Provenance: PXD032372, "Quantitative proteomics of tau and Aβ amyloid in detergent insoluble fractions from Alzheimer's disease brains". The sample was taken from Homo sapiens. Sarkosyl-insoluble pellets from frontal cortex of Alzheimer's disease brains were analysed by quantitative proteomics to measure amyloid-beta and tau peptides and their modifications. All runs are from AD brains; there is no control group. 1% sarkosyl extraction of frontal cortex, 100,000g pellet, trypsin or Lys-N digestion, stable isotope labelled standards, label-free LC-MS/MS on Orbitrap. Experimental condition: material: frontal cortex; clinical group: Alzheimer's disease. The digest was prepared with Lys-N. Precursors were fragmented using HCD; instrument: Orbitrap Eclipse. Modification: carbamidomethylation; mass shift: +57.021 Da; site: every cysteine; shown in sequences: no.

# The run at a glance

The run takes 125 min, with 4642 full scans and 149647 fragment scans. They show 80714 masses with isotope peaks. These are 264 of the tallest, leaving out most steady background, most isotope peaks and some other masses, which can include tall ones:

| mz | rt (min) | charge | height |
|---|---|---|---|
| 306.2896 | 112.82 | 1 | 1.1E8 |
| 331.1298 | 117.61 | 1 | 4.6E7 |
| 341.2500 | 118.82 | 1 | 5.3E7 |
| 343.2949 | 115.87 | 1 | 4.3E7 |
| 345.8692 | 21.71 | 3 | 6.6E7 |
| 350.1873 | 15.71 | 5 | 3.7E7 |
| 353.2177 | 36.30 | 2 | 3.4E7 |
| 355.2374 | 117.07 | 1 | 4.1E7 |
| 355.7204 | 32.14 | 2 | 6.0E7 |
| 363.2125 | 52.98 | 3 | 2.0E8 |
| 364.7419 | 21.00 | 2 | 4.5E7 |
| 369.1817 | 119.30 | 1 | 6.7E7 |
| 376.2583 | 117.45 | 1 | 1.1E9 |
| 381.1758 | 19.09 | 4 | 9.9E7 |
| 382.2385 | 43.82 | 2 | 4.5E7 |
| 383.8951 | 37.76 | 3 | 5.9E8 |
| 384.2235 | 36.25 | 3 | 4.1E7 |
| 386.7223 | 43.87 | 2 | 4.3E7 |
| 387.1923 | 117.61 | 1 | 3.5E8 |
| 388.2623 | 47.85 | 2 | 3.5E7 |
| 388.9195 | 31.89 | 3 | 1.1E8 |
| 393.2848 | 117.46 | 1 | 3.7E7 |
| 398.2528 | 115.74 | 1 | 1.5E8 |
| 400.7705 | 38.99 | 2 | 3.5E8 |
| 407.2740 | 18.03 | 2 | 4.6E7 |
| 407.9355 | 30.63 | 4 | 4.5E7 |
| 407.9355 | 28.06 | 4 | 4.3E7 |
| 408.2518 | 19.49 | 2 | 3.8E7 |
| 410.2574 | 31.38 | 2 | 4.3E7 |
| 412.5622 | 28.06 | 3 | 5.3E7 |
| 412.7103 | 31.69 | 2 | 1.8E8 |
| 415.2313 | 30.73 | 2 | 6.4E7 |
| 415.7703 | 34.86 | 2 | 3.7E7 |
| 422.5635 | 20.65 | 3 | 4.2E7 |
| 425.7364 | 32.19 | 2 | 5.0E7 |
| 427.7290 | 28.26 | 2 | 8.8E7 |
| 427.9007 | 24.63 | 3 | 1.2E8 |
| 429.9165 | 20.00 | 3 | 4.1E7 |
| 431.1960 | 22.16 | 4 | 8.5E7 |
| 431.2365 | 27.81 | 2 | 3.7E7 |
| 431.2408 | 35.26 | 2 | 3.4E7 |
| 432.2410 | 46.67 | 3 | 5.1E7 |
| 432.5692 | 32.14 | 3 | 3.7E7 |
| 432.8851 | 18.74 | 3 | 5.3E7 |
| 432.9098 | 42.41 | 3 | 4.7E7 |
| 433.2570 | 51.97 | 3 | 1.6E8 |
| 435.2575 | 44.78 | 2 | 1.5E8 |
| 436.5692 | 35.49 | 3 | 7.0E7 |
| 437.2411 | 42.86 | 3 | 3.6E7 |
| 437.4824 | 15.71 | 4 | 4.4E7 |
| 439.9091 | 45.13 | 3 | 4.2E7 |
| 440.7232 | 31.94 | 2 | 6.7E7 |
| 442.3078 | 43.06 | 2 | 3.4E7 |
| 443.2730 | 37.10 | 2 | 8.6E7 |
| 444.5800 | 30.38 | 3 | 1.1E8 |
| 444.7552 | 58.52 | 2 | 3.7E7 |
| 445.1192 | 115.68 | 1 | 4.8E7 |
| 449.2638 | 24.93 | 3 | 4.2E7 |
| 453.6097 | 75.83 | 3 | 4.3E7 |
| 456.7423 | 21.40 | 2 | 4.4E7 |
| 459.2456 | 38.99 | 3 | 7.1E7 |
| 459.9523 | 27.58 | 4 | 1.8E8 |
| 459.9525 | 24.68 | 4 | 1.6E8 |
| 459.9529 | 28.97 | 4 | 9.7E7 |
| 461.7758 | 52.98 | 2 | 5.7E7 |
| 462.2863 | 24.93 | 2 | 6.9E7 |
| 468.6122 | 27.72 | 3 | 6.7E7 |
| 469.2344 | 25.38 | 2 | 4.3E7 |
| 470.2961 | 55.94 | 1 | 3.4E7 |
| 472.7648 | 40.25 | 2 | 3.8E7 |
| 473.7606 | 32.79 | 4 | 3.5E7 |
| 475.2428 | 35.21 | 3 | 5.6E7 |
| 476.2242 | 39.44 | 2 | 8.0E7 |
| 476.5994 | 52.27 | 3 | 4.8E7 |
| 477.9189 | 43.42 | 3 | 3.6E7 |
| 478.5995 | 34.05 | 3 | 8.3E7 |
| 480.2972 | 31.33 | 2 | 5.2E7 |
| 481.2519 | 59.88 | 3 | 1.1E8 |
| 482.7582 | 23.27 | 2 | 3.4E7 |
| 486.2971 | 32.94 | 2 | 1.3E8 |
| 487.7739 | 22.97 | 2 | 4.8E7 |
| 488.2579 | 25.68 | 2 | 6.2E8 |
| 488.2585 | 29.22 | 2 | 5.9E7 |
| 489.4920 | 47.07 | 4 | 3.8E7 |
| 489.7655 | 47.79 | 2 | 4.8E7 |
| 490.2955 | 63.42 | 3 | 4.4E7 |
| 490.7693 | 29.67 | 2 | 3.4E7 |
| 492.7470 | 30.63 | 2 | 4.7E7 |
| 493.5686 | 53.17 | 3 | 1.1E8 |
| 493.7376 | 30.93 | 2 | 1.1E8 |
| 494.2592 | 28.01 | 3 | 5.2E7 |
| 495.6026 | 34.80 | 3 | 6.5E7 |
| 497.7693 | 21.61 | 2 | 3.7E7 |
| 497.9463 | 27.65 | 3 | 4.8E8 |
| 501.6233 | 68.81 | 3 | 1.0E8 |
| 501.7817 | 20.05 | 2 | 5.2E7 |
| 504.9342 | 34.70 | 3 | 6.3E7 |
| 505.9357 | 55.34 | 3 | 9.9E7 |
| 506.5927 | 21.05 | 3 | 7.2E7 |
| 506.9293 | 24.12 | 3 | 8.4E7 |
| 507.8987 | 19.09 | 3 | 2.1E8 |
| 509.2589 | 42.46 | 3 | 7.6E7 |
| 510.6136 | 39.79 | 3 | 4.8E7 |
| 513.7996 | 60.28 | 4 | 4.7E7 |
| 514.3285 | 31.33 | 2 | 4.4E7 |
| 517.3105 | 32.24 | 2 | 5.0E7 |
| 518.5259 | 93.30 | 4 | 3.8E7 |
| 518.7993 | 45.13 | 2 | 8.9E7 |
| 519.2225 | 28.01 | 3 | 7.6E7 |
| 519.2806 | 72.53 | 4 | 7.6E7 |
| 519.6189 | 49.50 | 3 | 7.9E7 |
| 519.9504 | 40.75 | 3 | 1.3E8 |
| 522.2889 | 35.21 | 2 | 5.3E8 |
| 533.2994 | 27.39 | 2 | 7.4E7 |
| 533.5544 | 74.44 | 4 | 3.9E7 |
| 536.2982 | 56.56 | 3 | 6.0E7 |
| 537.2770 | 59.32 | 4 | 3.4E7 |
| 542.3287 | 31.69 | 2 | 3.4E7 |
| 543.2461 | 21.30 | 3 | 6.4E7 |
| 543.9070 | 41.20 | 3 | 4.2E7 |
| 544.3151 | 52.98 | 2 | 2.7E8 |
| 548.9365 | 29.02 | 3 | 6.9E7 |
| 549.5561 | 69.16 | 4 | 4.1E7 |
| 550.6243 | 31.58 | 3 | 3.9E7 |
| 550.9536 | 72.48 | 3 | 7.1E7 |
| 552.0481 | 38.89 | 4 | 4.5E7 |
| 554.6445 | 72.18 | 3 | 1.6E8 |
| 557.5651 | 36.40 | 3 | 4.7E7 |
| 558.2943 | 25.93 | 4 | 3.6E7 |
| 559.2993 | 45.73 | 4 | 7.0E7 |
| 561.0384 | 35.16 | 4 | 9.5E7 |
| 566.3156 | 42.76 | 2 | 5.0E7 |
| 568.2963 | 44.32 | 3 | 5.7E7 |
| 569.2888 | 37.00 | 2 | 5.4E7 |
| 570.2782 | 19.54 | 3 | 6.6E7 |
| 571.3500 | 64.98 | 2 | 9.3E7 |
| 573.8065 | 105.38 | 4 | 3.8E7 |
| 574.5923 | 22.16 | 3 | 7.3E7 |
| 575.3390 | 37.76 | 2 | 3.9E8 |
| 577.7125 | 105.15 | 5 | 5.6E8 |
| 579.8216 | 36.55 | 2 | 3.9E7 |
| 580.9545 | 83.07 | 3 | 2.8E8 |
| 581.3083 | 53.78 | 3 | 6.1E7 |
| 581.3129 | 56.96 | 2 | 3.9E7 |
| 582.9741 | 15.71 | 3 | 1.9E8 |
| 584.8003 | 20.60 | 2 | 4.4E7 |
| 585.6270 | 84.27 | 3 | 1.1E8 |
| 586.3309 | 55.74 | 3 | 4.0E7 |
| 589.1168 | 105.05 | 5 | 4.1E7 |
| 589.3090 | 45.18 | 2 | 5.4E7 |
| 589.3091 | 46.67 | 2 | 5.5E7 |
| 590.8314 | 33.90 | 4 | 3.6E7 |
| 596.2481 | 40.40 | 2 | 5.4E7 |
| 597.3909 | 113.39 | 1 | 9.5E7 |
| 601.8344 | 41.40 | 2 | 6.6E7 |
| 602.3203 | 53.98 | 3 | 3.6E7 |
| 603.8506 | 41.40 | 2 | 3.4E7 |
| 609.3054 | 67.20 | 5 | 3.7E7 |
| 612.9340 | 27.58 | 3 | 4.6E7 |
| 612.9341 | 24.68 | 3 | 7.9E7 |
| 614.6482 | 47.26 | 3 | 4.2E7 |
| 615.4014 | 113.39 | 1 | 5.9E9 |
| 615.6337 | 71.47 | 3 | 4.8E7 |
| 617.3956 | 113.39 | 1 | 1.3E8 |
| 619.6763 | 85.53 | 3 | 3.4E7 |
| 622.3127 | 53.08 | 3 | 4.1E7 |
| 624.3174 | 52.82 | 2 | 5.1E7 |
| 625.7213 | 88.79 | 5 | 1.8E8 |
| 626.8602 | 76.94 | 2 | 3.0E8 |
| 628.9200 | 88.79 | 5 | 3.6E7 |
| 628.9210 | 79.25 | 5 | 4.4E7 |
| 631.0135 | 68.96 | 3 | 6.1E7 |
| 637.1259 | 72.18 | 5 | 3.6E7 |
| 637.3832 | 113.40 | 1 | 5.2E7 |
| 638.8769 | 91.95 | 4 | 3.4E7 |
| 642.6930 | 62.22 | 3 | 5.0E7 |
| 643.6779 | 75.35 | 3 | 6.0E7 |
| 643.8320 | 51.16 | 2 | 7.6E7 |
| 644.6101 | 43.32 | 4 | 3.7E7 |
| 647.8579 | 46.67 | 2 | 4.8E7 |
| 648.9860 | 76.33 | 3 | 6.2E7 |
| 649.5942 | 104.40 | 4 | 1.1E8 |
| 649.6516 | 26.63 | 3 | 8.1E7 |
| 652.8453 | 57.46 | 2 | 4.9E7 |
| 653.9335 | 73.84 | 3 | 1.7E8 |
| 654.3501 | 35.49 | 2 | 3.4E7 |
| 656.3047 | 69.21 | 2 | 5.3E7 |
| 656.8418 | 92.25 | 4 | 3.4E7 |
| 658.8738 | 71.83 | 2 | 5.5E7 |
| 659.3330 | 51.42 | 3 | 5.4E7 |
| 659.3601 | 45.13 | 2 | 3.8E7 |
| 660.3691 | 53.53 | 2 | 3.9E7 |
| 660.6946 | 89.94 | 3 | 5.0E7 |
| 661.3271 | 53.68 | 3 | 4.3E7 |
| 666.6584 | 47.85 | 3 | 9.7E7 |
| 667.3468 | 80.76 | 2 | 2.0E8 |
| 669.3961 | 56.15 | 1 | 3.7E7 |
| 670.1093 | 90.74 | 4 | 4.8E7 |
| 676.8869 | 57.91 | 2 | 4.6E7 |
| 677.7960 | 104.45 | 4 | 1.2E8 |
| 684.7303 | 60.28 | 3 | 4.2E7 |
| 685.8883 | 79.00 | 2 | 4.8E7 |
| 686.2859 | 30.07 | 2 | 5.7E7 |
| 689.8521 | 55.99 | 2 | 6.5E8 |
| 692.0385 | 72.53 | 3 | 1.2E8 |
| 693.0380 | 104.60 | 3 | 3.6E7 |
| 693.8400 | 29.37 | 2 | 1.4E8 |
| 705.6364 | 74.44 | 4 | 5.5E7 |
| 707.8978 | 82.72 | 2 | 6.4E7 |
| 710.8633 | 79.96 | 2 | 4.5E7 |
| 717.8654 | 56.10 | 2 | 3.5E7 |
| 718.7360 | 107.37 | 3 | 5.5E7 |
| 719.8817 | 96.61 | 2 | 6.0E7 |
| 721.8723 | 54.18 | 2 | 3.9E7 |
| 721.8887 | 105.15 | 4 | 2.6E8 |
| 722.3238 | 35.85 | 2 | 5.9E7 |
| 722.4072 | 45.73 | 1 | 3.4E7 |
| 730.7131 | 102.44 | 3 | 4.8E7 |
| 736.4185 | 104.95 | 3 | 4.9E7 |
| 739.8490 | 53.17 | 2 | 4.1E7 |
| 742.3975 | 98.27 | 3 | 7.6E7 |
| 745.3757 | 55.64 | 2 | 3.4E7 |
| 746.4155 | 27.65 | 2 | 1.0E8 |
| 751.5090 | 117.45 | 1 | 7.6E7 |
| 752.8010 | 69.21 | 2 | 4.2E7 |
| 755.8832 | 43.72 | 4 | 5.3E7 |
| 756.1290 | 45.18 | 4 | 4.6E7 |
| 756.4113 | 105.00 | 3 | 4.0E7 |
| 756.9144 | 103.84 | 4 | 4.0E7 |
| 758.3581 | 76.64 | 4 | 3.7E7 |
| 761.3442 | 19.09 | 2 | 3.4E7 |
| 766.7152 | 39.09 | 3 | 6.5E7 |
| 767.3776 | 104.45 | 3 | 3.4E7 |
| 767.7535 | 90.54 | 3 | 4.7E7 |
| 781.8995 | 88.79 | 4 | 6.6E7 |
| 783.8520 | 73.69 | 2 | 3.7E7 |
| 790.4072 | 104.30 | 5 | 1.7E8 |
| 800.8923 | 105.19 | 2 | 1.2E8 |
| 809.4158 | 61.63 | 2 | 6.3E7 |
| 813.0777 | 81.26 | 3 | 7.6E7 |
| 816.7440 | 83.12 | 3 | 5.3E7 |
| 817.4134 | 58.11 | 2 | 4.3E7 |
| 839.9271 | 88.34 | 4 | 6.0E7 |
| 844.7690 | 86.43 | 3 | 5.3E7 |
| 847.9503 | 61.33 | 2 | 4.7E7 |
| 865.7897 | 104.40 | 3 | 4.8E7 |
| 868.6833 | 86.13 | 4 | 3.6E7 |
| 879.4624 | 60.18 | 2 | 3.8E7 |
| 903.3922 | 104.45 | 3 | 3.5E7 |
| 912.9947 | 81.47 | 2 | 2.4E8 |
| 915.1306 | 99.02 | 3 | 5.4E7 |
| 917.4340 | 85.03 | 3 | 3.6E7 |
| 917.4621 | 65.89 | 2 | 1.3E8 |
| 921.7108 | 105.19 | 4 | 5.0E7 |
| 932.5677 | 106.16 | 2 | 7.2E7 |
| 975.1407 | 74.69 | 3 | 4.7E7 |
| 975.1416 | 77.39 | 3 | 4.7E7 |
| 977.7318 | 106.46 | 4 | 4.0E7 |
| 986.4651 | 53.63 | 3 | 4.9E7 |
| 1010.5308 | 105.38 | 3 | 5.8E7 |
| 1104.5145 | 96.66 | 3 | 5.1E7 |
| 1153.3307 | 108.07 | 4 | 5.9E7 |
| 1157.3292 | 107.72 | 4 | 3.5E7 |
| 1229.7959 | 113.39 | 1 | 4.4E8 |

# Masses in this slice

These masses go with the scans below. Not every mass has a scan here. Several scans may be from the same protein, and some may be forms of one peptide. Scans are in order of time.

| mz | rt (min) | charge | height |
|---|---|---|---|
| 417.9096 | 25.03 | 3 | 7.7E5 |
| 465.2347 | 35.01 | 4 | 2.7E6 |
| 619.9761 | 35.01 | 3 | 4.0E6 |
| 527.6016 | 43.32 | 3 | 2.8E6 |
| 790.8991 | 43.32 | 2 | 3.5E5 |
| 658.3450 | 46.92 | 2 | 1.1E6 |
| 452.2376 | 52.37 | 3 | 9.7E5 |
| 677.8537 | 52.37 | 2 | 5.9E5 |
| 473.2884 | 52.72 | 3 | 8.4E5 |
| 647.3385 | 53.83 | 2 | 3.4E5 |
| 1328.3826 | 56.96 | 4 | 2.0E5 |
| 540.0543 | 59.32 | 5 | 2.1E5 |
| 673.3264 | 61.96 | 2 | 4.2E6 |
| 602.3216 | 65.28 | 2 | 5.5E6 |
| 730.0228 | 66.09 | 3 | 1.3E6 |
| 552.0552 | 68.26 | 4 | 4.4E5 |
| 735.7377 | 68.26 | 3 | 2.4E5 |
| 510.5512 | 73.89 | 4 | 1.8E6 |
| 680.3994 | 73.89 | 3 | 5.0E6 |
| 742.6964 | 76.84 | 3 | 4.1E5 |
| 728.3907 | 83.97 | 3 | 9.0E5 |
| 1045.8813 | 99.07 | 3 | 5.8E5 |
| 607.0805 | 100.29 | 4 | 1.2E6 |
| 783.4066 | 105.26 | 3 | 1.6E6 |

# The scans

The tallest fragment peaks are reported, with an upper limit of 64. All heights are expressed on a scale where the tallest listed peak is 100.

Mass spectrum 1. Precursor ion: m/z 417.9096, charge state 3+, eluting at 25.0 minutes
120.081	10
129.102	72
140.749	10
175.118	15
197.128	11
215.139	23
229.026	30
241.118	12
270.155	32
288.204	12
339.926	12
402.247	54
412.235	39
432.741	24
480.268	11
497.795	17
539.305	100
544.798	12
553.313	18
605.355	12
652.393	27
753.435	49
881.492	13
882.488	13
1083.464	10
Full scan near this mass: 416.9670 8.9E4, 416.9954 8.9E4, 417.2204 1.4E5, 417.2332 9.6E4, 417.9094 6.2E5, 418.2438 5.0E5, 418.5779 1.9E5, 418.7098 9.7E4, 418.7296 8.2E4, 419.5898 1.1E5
Fragment assignments: 175.12 [y1+ +R]; 288.20 [y2+ +L]; 402.25 [y3+ +N]; 539.31 [y4+ +H]; 270.16 [y4++]; 652.39 [y5+ +L]; 753.44 [y6+ +T]; 881.49 [y7+ +Q]; 497.80 [y8++ +L]; 432.74 [y7-NH3++]; 553.31 [y9-H2O++]; 241.12 [b2-NH3+]; 412.24 [p-NH3+++]; 197.13 [TL-H2O internal]; 215.14 [TL internal]; 882.49 [y7+ iso1]
Proposed peptide: KELQTLHNLR
Confidence in the match: 99%
From: Kinesin-1 heavy chain (KIF5B, P33176)

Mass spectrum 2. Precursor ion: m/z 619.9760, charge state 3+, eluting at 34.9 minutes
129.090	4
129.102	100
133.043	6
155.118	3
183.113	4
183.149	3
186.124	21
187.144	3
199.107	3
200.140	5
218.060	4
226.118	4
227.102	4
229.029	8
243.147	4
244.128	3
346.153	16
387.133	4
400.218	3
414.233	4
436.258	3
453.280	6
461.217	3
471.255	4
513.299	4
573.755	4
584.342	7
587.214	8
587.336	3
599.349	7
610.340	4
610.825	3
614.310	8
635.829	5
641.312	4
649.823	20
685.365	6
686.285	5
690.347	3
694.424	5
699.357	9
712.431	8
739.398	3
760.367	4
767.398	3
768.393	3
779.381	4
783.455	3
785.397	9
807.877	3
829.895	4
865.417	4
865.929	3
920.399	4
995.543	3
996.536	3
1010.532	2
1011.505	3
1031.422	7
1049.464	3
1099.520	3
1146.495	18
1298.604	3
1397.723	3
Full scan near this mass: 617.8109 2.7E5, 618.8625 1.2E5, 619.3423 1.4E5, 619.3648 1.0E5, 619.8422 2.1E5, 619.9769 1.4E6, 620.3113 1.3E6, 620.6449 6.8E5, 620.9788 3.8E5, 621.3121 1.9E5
Fragment assignments: 461.22 [y4+]; 760.37 [y7+ +EAV]; 920.40 [y8+ +C]; 1146.50 [y10+ +PE]; 573.76 [y10++]; 829.90 [y15++]; 865.42 [y16++ +A]; 200.14 [b2+ +KA]; 471.26 [b5+ +VGD]; 599.35 [b6+ +K]; 712.43 [b7+ +L]; 614.31 [b11++]; 649.82 [b12++ +A]; 1397.72 [b13+ +V]; 699.36 [b13++]; 779.38 [b14++ +C]; 807.88 [b15++ +G]; 1031.42 [y9-H2O+]; 183.11 [b2-NH3+]; 694.42 [b7-H2O+]; 641.31 [b12-NH3++]; 690.35 [b13-H2O++]; 346.15 [CGK internal]; 387.13 [PEC internal]; 400.22 [VGDK internal]; 414.23 [GDKL internal]; 587.21 [PECEA internal]; 686.29 [PECEAV internal]; 133.04 [Imm-C(cam)]
Proposed peptide: KAVGDKLPECEAVCGKP
Confidence in the match: 99%
From: Haptoglobin (HP, P00738) (or a close relative)

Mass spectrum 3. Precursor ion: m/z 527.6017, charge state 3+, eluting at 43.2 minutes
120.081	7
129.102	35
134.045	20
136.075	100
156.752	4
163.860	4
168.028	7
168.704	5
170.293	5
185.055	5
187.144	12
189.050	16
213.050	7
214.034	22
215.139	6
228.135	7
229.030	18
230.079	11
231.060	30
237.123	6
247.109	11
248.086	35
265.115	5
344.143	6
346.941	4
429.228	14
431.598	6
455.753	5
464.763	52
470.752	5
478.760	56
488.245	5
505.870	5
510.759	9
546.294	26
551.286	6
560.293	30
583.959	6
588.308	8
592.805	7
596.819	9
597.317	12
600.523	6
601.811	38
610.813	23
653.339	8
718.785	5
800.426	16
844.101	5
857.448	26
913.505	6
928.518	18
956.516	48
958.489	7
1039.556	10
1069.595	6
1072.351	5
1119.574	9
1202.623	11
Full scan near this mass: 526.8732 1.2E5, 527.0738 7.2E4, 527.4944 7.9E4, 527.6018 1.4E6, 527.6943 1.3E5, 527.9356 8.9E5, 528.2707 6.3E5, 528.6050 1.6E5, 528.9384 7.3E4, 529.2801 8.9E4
Fragment assignments: 134.05 [y1+ +D]; 248.09 [y2+ +N]; 800.43 [b7+]; 857.45 [b8+ +G]; 429.23 [b8++]; 956.52 [b9+ +V]; 478.76 [b9++]; 1119.57 [b10+ +Y]; 560.29 [b10++]; 610.81 [b11++ +T]; 230.08 [y2-H2O+]; 231.06 [y2-NH3+]; 344.14 [y3-NH3+]; 551.29 [b10-H2O++]; 1202.62 [b11-H2O+]; 601.81 [b11-H2O++]; 928.52 [a9+]; 187.14 [TL-CO internal]; 215.14 [TL internal]; 228.14 [LN internal]; 136.08 [Imm-Y]
Proposed peptide: KLRTEGDGVYTLND
Confidence in the match: 99%
From: Haptoglobin (HP, P00738)

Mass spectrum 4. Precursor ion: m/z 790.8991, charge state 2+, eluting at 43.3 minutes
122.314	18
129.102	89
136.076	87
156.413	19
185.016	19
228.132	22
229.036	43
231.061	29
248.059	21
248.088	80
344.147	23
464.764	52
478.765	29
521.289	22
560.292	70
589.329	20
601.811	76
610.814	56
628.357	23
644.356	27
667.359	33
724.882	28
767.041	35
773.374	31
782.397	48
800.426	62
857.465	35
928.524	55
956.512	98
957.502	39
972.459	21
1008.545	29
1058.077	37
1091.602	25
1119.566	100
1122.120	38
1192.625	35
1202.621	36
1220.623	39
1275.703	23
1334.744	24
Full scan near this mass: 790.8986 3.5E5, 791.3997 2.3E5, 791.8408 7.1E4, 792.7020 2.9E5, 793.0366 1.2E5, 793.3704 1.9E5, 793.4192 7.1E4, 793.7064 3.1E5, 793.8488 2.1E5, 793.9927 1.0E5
The same neutral mass as scan 3, in a different charge state and at about the same time. Shared peaks include that scan's b7+, b9+, b9++, b10+, b10++, b11++ and y2+.
Fragment assignments: 248.09 [y2+ +ND]; 800.43 [b7+]; 956.51 [b9+ +GV]; 478.77 [b9++]; 1119.57 [b10+ +Y]; 560.29 [b10++]; 1220.62 [b11+ +T]; 610.81 [b11++]; 667.36 [b12++ +L]; 231.06 [y2-NH3+]; 344.15 [y3-NH3+]; 1202.62 [b11-H2O+]; 601.81 [b11-H2O++]; 928.52 [a9+]; 1192.63 [a11+]; 782.40 [p-NH3++]; 228.13 [LN internal]; 136.08 [Imm-Y]
Proposed peptide: KLRTEGDGVYTLND
Confidence in the match: 90%
From: Haptoglobin (HP, P00738)

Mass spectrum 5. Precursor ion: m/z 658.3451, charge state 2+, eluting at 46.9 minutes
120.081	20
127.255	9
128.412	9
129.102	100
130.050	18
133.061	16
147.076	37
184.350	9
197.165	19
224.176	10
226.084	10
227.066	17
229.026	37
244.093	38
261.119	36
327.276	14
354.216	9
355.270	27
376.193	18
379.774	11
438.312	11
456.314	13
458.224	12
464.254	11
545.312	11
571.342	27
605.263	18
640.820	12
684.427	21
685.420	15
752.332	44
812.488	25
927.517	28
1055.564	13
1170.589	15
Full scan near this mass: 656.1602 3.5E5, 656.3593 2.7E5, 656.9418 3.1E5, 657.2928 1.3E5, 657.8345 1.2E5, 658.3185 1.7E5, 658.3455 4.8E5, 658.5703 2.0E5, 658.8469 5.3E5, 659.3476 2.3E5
Fragment assignments: 147.08 [y1+ +Q]; 261.12 [y2+ +N]; 355.27 [b3+ +KLI]; 456.31 [b4+ +T]; 571.34 [b5+ +D]; 684.43 [b6+ +L]; 812.49 [b7+ +Q]; 927.52 [b8+ +D]; 464.25 [b8++]; 1055.56 [b9+ +Q]; 130.05 [y1-NH3+]; 244.09 [y2-NH3+]; 224.18 [b2-H2O+]; 438.31 [b4-H2O+]; 327.28 [a3+]; 458.22 [TDLQ internal]
Proposed peptide: KLITDLQDQNQ
Confidence in the match: 99%
From: Kinesin-1 heavy chain (KIF5B, P33176)

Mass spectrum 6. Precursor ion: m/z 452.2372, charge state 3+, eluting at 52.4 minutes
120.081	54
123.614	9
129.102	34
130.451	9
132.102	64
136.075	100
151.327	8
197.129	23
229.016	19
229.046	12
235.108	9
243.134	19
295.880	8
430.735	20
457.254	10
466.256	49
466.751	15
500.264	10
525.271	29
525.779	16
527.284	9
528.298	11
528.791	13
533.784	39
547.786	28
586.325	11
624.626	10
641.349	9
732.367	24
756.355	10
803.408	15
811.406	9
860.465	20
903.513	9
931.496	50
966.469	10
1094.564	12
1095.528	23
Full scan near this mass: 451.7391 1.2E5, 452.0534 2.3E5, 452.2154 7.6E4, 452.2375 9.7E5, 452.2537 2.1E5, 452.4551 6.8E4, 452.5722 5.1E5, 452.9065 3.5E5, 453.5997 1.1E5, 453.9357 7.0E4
Fragment assignments: 132.10 [y1+ +L]; 860.47 [b7+]; 430.74 [b7++]; 931.50 [b8+ +A]; 466.26 [b8++]; 1094.56 [b9+ +Y]; 547.79 [b9++]; 243.13 [y2-H2O+]; 457.25 [b8-H2O++]; 235.11 [AY internal]; 732.37 [PSRLYD internal]; 136.08 [Imm-Y]
Proposed peptide: KPSRLYDAYEL
Confidence in the match: 90%
From: Annexin A5 (ANXA5, P08758)

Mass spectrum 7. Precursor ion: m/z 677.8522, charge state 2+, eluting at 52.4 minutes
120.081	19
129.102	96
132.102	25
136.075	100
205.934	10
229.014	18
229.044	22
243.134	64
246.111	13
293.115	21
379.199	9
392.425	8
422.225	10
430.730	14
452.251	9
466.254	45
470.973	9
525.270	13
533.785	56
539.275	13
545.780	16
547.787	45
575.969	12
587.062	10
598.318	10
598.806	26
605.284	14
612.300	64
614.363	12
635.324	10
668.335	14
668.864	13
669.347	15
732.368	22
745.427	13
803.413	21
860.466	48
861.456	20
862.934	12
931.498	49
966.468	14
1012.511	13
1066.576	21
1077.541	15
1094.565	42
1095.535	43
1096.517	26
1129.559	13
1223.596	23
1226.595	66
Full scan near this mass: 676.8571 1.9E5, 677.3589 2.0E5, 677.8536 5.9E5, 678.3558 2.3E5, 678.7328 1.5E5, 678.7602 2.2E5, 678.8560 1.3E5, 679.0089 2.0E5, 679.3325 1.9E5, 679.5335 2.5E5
Same neutral mass as scan 6, in a different charge state and at about the same time. Recurring here: scan 6's b7+, b7++, b8+, b8++, b9+, b9++ and y1+.
Fragment assignments: 132.10 [y1+ +L]; 1129.56 [y9+]; 1226.60 [y10+ +P]; 745.43 [b6+]; 860.47 [b7+ +D]; 430.73 [b7++]; 931.50 [b8+ +A]; 466.25 [b8++]; 1094.57 [b9+ +Y]; 547.79 [b9++]; 1223.60 [b10+ +E]; 612.30 [b10++]; 243.13 [y2-H2O+]; 605.28 [y10-NH3++]; 422.23 [b7-NH3++]; 1077.54 [b9-NH3+]; 539.28 [b9-NH3++]; 669.35 [p-NH3++]; 293.12 [YE internal]; 732.37 [PSRLYD internal]; 136.08 [Imm-Y]
Proposed peptide: KPSRLYDAYEL
Confidence in the match: 99%
From: Annexin A5 (ANXA5, P08758)

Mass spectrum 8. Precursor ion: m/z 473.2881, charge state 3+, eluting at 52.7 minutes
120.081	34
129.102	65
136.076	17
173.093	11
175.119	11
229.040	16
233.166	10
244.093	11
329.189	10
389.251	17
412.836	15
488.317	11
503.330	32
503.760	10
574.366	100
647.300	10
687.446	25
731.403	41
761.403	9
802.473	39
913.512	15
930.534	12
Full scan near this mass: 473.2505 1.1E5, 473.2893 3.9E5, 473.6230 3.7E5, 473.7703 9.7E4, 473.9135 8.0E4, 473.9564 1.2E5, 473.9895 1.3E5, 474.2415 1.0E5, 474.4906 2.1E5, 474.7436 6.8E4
Fragment assignments: 503.33 [y4+]; 574.37 [y5+ +A]; 687.45 [y6+ +L]; 802.47 [y7+ +D]; 930.53 [y8+ +Q]; 389.25 [b3+ +KLF]; 488.32 [b4+ +V]; 731.40 [b6+ +QD]; 129.10 [y1-H2O+]; 913.51 [y8-NH3+]; 173.09 [AT internal]; 244.09 [QD internal]; 329.19 [ATR internal]; 120.08 [Imm-F]
Proposed peptide: KLFVQDLATRVK
Confidence in the match: 99%
From: Kinesin-1 heavy chain (KIF5B, P33176)

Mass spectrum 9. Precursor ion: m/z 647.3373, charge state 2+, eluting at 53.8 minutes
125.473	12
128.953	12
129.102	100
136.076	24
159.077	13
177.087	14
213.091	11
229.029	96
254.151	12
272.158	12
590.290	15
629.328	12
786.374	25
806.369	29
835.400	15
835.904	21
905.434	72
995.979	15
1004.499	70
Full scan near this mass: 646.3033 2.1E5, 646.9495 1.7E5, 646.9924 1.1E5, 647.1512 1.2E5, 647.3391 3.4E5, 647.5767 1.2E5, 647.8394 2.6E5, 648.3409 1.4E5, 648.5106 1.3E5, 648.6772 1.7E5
Fragment assignments: 177.09 [y2+ +AS]; 590.29 [b5+]; 806.37 [b7+ +DT]; 905.43 [b8+ +V]; 1004.50 [b9+ +V]; 159.08 [y2-H2O+]; 272.16 [y3-H2O+]
Proposed peptide: KFQGEDTVVIAS
Confidence in the match: 90%
From: Kinesin-1 heavy chain (KIF5B, P33176)

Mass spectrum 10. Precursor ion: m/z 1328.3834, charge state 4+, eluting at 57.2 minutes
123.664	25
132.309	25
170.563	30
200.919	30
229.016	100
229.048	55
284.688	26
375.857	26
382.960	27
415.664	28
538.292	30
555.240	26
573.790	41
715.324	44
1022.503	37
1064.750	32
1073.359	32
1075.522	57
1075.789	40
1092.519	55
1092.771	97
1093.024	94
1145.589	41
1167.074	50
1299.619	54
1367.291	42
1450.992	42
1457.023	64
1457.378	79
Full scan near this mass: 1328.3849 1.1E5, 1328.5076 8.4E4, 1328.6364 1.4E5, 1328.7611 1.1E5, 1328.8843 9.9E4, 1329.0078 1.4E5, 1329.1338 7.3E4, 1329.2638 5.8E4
Fragment assignments: no assignments
Proposed peptide: none found

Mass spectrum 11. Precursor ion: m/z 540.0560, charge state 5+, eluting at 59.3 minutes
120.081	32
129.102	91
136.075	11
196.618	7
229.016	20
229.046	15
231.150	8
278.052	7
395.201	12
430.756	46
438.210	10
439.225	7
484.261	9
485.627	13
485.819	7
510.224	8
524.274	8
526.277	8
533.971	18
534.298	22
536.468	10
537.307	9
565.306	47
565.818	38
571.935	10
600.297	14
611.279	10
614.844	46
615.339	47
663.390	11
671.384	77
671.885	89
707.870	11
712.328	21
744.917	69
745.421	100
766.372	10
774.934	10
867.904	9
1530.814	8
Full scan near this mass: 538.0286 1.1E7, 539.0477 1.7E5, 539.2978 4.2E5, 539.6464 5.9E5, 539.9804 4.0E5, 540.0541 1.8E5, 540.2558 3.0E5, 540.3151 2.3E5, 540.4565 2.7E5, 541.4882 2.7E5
Fragment assignments: 395.20 [y3+ +GYR]; 510.22 [y4+ +N(deam)]; 611.28 [y5+ +T]; 712.33 [y6+ +T]; 438.21 [b4+]; 867.90 [b14++]; 120.08 [Imm-F]; 136.08 [Imm-Y]
Proposed peptide: KGHDLEFCLYGREEHLTTN(deam)GYR
Confidence in the match: 90%
From: Sortilin (SORT1, Q99523)

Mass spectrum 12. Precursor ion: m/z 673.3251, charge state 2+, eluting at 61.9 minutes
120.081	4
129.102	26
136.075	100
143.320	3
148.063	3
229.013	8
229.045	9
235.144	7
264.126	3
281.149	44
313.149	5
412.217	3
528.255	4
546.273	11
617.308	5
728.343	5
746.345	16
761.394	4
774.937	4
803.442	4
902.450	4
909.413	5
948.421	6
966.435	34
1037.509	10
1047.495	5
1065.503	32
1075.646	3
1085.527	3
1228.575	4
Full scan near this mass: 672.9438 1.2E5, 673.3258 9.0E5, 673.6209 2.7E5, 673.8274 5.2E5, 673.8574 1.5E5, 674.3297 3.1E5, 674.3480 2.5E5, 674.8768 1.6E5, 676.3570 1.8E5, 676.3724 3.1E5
Fragment assignments: 281.15 [y2+ +YV]; 546.27 [b5+]; 617.31 [b6+ +A]; 746.35 [b7+ +E]; 909.41 [b8+ +Y]; 966.44 [b9+ +G]; 1065.50 [b10+ +V]; 1228.58 [b11+ +Y]; 528.26 [b5-H2O+]; 728.34 [b7-H2O+]; 948.42 [b9-H2O+]; 1047.50 [b10-H2O+]; 1037.51 [a10+]; 136.08 [Imm-Y]
Proposed peptide: KSCAVAEYGVYV
Confidence in the match: 99%
From: Haptoglobin (HP, P00738) (or a close relative)

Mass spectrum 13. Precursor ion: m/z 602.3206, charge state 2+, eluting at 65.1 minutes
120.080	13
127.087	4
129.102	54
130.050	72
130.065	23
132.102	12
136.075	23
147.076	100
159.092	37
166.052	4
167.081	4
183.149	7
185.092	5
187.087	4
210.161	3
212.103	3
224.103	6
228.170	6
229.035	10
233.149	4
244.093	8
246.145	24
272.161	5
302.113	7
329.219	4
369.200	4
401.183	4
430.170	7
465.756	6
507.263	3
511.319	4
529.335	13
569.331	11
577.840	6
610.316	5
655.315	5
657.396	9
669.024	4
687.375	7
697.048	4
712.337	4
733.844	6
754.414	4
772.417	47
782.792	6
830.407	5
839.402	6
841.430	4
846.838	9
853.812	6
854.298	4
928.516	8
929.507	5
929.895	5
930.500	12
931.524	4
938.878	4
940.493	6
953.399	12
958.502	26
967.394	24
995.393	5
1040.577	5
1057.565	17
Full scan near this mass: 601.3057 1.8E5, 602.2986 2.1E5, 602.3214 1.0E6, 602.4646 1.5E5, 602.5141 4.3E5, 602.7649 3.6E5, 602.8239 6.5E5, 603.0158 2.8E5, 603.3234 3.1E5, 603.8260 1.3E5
Fragment assignments: 147.08 [y1+ +Q]; 246.15 [y2+ +V]; 228.17 [b2+ +KV]; 329.22 [b3+ +T]; 529.34 [b5+ +SI]; 657.40 [b6+ +Q]; 772.42 [b7+ +D]; 958.50 [b8+ +W]; 1057.57 [b9+ +V]; 130.05 [y1-NH3+]; 210.16 [b2-H2O+]; 511.32 [b5-H2O+]; 754.41 [b7-H2O+]; 940.49 [b8-H2O+]; 930.50 [a8+]; 244.09 [QD internal]; 302.11 [DW internal]; 401.18 [DWV internal]; 430.17 [QDW internal]; 159.09 [Imm-W]
Proposed peptide: KVTSIQDWVQ
Confidence in the match: 99%
From: Haptoglobin (HP, P00738)

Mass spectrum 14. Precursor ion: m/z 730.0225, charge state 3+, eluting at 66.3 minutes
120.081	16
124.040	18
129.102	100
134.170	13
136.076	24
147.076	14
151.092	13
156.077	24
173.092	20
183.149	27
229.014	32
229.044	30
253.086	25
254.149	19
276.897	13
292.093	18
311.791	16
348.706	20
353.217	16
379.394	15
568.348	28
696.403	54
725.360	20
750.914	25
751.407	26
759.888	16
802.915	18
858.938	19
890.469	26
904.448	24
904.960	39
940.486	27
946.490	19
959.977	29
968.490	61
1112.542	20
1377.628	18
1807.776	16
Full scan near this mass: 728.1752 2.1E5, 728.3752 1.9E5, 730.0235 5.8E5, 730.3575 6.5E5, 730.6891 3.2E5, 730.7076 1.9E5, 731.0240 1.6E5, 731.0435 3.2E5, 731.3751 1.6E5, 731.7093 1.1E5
Fragment assignments: 253.09 [y2+ +M(ox)S]; 568.35 [b6+]; 696.40 [b7+ +Q]; 348.71 [b7++]; 750.91 [b14++]; 968.49 [b18++]; 292.09 [y3-H2O+]; 959.98 [b18-NH3++]; 254.15 [PVG internal]; 353.22 [PVGV internal]; 120.08 [Imm-F]
Proposed peptide: KSPVGVQPILNEHTFCAGM(ox)S
Confidence in the match: 90%
From: Haptoglobin (HP, P00738)

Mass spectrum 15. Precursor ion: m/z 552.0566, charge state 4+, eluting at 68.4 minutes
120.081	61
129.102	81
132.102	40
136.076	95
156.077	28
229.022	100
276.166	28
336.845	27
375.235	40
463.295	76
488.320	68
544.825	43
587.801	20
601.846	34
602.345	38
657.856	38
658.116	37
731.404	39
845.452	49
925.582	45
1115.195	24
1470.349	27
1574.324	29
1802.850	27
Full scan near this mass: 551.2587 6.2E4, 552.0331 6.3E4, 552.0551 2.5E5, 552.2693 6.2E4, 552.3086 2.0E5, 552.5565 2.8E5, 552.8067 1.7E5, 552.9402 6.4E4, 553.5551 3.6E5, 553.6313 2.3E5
Fragment assignments: 276.17 [y2+ +RT]; 375.24 [y3+ +V]; 488.32 [y4+ +L]; 731.40 [y6+ +NE]; 845.45 [y7+ +N]; 925.58 [b8+]; 463.30 [b8++]; 544.83 [b9++ +Y]; 601.85 [b10++ +N]; 136.08 [Imm-Y]; 602.35 [b10++ iso1]
Proposed peptide: KTRIIDVVYNASNNELVRT
Confidence in the match: 90%
From: Small ribosomal subunit protein eS8 (RPS8, P62241)

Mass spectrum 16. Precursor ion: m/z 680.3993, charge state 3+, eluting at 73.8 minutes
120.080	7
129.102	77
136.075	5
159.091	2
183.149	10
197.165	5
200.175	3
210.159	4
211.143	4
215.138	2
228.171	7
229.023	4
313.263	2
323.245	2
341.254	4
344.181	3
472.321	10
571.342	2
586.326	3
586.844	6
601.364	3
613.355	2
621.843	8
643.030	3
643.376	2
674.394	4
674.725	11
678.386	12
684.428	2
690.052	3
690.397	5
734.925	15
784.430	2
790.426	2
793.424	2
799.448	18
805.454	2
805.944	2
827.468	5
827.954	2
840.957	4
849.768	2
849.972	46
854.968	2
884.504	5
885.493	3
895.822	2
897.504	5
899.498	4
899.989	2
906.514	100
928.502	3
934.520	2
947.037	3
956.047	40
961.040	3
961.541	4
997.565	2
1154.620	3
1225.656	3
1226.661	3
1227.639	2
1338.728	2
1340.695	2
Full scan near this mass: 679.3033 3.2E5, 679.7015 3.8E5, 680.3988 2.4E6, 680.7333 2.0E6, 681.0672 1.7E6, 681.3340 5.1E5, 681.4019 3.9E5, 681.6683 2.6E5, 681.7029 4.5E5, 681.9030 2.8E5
Fragment assignments: 472.32 [y4+]; 601.36 [y5+ +E]; 827.47 [y7+ +PE]; 928.50 [y8+ +T]; 586.33 [y10++ +SR]; 621.84 [y11++ +A]; 678.39 [y12++ +I]; 734.93 [y13++ +I]; 799.45 [y14++ +E]; 849.97 [y15++ +T]; 906.51 [y16++ +L]; 956.05 [y17++ +V]; 228.17 [b2+ +KV]; 341.25 [b3+ +L]; 571.34 [b5+ +TE]; 684.43 [b6+ +I]; 784.43 [b14++]; 1154.62 [y10-NH3+]; 1225.66 [y11-NH3+]; 1338.73 [y12-NH3+]; 840.96 [y15-H2O++]; 897.50 [y16-H2O++]; 947.04 [y17-H2O++]; 210.16 [b2-H2O+]; 211.14 [b2-NH3+]; 323.25 [b3-H2O+]; 200.18 [a2+]; 313.26 [a3+]; 674.39 [p-H2O+++]; 674.73 [p-NH3+++]; 215.14 [LT internal]; 344.18 [LTE internal]; 1226.66 [y11-NH3+ iso1]
Proposed peptide: KVLTEIIASRTPEELRAI
Confidence in the match: 99%
From: Annexin A5 (ANXA5, P08758)

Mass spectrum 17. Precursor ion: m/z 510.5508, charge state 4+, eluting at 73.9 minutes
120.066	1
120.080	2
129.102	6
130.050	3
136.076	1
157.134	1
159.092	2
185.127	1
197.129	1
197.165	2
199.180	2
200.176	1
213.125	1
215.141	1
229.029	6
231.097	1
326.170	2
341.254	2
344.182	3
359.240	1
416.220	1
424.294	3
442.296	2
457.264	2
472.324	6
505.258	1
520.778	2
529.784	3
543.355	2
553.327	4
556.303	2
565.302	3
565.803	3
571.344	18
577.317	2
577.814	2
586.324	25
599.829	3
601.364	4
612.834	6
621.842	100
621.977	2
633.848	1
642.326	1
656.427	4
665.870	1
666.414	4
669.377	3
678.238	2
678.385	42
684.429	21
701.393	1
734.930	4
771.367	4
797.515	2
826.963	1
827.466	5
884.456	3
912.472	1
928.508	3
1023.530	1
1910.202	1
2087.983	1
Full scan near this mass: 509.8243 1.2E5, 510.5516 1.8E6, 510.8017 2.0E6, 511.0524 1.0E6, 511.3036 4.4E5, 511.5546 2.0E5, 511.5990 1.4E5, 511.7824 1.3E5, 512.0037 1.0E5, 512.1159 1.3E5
The same neutral mass as scan 16, at another charge and at about the same time. The peaks in common include that scan's y4+, y5+, y7+, y8+, y10++, y11++, y12++ and y13++.
Fragment assignments: 359.24 [y3+ +RAI]; 472.32 [y4+ +L]; 601.36 [y5+ +E]; 827.47 [y7+ +PE]; 928.51 [y8+ +T]; 586.32 [y10++ +SR]; 621.84 [y11++ +A]; 678.39 [y12++ +I]; 734.93 [y13++ +I]; 341.25 [b3+ +KVL]; 571.34 [b5+ +TE]; 684.43 [b6+ +I]; 797.52 [b7+ +I]; 185.13 [y2-H2O+]; 577.32 [y10-H2O++]; 577.81 [y10-NH3++]; 612.83 [y11-H2O++]; 669.38 [y12-H2O++]; 424.29 [b4-H2O+]; 666.41 [b6-H2O+]; 200.18 [a2+]; 197.13 [LT-H2O internal]; 215.14 [LT internal]; 231.10 [TE internal]; 326.17 [LTE-H2O internal]; 344.18 [LTE internal]; 457.26 [LTEI internal]
Proposed peptide: KVLTEIIASRTPEELRAI
Confidence in the match: 99%
From: Annexin A5 (ANXA5, P08758)

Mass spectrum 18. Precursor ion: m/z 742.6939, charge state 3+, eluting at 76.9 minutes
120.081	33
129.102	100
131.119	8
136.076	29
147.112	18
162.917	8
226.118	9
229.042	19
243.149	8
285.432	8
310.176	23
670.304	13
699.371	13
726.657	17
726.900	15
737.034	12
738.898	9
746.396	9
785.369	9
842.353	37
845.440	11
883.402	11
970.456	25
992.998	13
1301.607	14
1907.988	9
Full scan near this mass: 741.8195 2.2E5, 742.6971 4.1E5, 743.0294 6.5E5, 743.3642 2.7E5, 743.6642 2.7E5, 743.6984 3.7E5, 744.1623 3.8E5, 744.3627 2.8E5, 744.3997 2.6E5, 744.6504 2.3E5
Fragment assignments: 147.11 [y1+ +K]; 310.18 [y2+ +Y]; 670.30 [y6+]; 842.35 [y8+ +GD]; 970.46 [y9+ +K]; 1301.61 [y12+ +SMI]; 243.15 [b2+ +KN]; 129.10 [y1-H2O+]; 226.12 [b2-NH3+]; 120.08 [Imm-F]; 136.08 [Imm-Y]
Proposed peptide: KNFATSLYSMIKGDTSGDYK
Confidence in the match: 90%
From: Annexin A5 (ANXA5, P08758)

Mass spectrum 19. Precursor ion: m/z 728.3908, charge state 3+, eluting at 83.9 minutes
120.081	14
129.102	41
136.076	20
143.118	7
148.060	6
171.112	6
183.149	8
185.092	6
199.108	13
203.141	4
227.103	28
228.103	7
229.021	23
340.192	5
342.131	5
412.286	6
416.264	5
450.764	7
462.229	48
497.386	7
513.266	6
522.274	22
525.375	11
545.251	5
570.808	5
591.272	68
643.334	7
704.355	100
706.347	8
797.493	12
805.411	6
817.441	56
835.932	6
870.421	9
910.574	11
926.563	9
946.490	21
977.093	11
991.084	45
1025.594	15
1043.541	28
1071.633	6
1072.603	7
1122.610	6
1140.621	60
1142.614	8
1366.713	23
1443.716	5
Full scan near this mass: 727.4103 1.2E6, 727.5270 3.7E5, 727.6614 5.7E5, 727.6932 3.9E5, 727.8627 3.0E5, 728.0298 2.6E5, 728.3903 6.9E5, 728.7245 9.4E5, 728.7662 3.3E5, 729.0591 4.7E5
Fragment assignments: 148.06 [y1+ +E]; 462.23 [y4+ +GRT]; 591.27 [y5+ +E]; 704.36 [y6+ +L]; 817.44 [y7+ +I]; 946.49 [y8+ +E]; 1043.54 [y9+ +P]; 522.27 [y9++]; 1443.72 [y13+]; 412.29 [b4+]; 525.38 [b5+ +I]; 797.49 [b9+]; 910.57 [b10+ +L]; 1025.59 [b11+ +D]; 1140.62 [b12+ +D]; 570.81 [b12++]; 1366.71 [b14+ +PE]; 513.27 [y9-H2O++]; 1122.61 [b12-H2O+]; 143.12 [IG-CO internal]; 171.11 [IG internal]; 199.11 [PE-CO internal]; 227.10 [PE internal]; 342.13 [DPE internal]
Proposed peptide: KIGIIGGTGLDDPEILEGRTE
Confidence in the match: 99%
From: S-methyl-5'-thioadenosine phosphorylase (MTAP, Q13126)

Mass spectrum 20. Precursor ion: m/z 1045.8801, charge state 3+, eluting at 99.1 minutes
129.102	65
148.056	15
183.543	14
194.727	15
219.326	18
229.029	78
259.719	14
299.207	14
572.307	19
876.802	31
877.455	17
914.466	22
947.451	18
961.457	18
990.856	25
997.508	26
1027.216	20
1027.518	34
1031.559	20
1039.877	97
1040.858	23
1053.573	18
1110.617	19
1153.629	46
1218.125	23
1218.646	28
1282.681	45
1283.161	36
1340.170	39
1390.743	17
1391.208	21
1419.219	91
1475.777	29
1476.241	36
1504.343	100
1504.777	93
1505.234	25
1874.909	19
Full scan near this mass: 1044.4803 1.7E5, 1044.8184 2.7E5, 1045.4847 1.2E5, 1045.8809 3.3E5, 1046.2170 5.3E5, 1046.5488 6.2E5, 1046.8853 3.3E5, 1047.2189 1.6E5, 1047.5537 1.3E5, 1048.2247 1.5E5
Fragment assignments: 1053.57 [y19++]; 1153.63 [y21++ +SI]; 1218.13 [y22++ +E]; 1282.68 [y23++ +E]; 1340.17 [y24++ +D]; 1419.22 [y26++ +GT]; 1475.78 [y27++ +L]; 299.21 [b3+ +KGL]; 572.31 [b6+ +GTD]; 1039.88 [p-H2O+++]
Proposed peptide: KGLGTDEESILTLLTSRSNAQRQEISAAF
Confidence in the match: 90%
From: Annexin A5 (ANXA5, P08758)

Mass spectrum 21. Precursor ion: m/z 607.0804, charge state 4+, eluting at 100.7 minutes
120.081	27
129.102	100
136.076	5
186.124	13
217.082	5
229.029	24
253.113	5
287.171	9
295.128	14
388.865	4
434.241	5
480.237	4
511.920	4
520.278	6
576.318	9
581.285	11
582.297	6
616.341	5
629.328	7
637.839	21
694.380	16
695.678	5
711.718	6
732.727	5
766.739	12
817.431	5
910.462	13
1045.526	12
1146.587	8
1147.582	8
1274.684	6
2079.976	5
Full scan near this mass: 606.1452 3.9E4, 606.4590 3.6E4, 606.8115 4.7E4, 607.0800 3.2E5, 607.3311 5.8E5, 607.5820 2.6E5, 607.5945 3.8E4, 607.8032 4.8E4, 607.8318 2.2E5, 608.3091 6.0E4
Fragment assignments: 295.13 [y2+ +FE]; 480.24 [y4+ +GK]; 581.29 [y5+ +T]; 694.38 [y6+ +L]; 910.46 [y8+ +SE]; 576.32 [y10++ +LK]; 732.73 [y19+++]; 1274.68 [b11+]; 637.84 [b11++]; 629.33 [b11-NH3++]; 287.17 [TGK internal]; 434.24 [TGKF internal]; 120.08 [Imm-F]
Proposed peptide: KTLFGRDLLDDLKSELTGKFE
Confidence in the match: 90%
From: Annexin A5 (ANXA5, P08758)

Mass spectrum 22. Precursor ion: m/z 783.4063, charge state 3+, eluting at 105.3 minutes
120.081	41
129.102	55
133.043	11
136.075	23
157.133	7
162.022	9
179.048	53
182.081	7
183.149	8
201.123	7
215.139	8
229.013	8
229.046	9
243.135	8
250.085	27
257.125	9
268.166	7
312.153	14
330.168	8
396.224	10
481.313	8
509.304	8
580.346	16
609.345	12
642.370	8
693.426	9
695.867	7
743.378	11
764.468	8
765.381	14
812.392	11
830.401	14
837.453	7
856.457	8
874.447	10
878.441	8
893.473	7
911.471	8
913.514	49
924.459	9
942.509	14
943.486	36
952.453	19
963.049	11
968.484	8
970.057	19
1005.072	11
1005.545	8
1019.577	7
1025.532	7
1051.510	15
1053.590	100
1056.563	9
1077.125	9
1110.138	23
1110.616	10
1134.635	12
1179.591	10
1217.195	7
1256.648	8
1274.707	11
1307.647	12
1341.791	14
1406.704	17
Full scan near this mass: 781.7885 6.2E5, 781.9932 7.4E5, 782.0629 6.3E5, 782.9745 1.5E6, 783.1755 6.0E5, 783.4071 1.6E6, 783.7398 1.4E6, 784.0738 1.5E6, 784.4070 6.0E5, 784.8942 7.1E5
Fragment assignments: 1179.59 [y10+]; 1406.70 [y12+ +AR]; 942.51 [b8+]; 943.49 [b16++]; 812.39 [b7-NH3+]; 133.04 [Imm-C(cam)]
Proposed peptide: KNVDCVLLARHGRQHTIM(ox)PS
Confidence in the match: 60%
From: S-methyl-5'-thioadenosine phosphorylase (MTAP, Q13126), if the peptide is right
Probably mixed in: KEGNASGVSLLEALDTILPPTRPTDKPLRLPLQDVY/5 at m/z 784.23, with 182.08 [y1+]; 830.40 [b9+]; 1056.56 [b11+]; 1256.65 [b13+]; 1341.79 [y11+]

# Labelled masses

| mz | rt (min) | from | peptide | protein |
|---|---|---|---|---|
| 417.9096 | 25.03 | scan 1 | KELQTLHNLR | KIF5B |
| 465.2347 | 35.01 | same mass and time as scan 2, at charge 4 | KAVGDKLPECEAVCGKP | HP (or a close relative) |
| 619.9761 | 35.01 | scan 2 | KAVGDKLPECEAVCGKP | HP (or a close relative) |
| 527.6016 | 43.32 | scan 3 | KLRTEGDGVYTLND | HP |
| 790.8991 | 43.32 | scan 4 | KLRTEGDGVYTLND | HP |
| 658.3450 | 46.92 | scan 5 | KLITDLQDQNQ | KIF5B |
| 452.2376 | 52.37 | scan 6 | KPSRLYDAYEL | ANXA5 |
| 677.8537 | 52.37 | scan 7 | KPSRLYDAYEL | ANXA5 |
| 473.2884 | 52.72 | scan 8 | KLFVQDLATRVK | KIF5B |
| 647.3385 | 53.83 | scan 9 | KFQGEDTVVIAS | KIF5B |
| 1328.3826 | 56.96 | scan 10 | no label | - |
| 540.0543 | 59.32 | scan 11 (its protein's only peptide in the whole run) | KGHDLEFCLYGREEHLTTN(deam)GYR | SORT1 (rests on one peptide) |
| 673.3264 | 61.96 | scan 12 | KSCAVAEYGVYV | HP (or a close relative) |
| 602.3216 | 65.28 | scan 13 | KVTSIQDWVQ | HP |
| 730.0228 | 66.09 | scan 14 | KSPVGVQPILNEHTFCAGM(ox)S | HP |
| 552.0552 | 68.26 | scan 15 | KTRIIDVVYNASNNELVRT | RPS8 |
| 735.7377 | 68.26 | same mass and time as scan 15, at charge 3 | KTRIIDVVYNASNNELVRT | RPS8 |
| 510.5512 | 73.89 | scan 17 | KVLTEIIASRTPEELRAI | ANXA5 |
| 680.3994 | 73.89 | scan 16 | KVLTEIIASRTPEELRAI | ANXA5 |
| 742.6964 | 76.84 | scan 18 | KNFATSLYSMIKGDTSGDYK | ANXA5 |
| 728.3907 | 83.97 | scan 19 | KIGIIGGTGLDDPEILEGRTE | MTAP |
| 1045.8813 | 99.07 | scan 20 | KGLGTDEESILTLLTSRSNAQRQEISAAF | ANXA5 |
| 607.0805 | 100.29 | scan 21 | KTLFGRDLLDDLKSELTGKFE | ANXA5 |
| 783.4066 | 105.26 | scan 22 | KNVDCVLLARHGRQHTIM(ox)PS (uncertain) | MTAP, if the peptide is right |

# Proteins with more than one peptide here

- Scans 1, 5, 8 and 9: 4 peptides of Kinesin-1 heavy chain (KIF5B, P33176). These scans cover residues 32-43, 728-738 and 791-812 of its 963 residues.
- Scans 2, 3, 4, 12, 13 and 14: 5 peptides of Haptoglobin (HP, P00738). These scans cover residues 57-70, 136-152, 325-344 and 379-400 of its 406 residues. 2 of the peptides could also come from a close relative.
- Scans 6, 7, 16, 17, 18, 20 and 21: 5 peptides of Annexin A5 (ANXA5, P08758). These scans cover residues 29-78, 86-96, 108-125 and 290-309 of its 320 residues.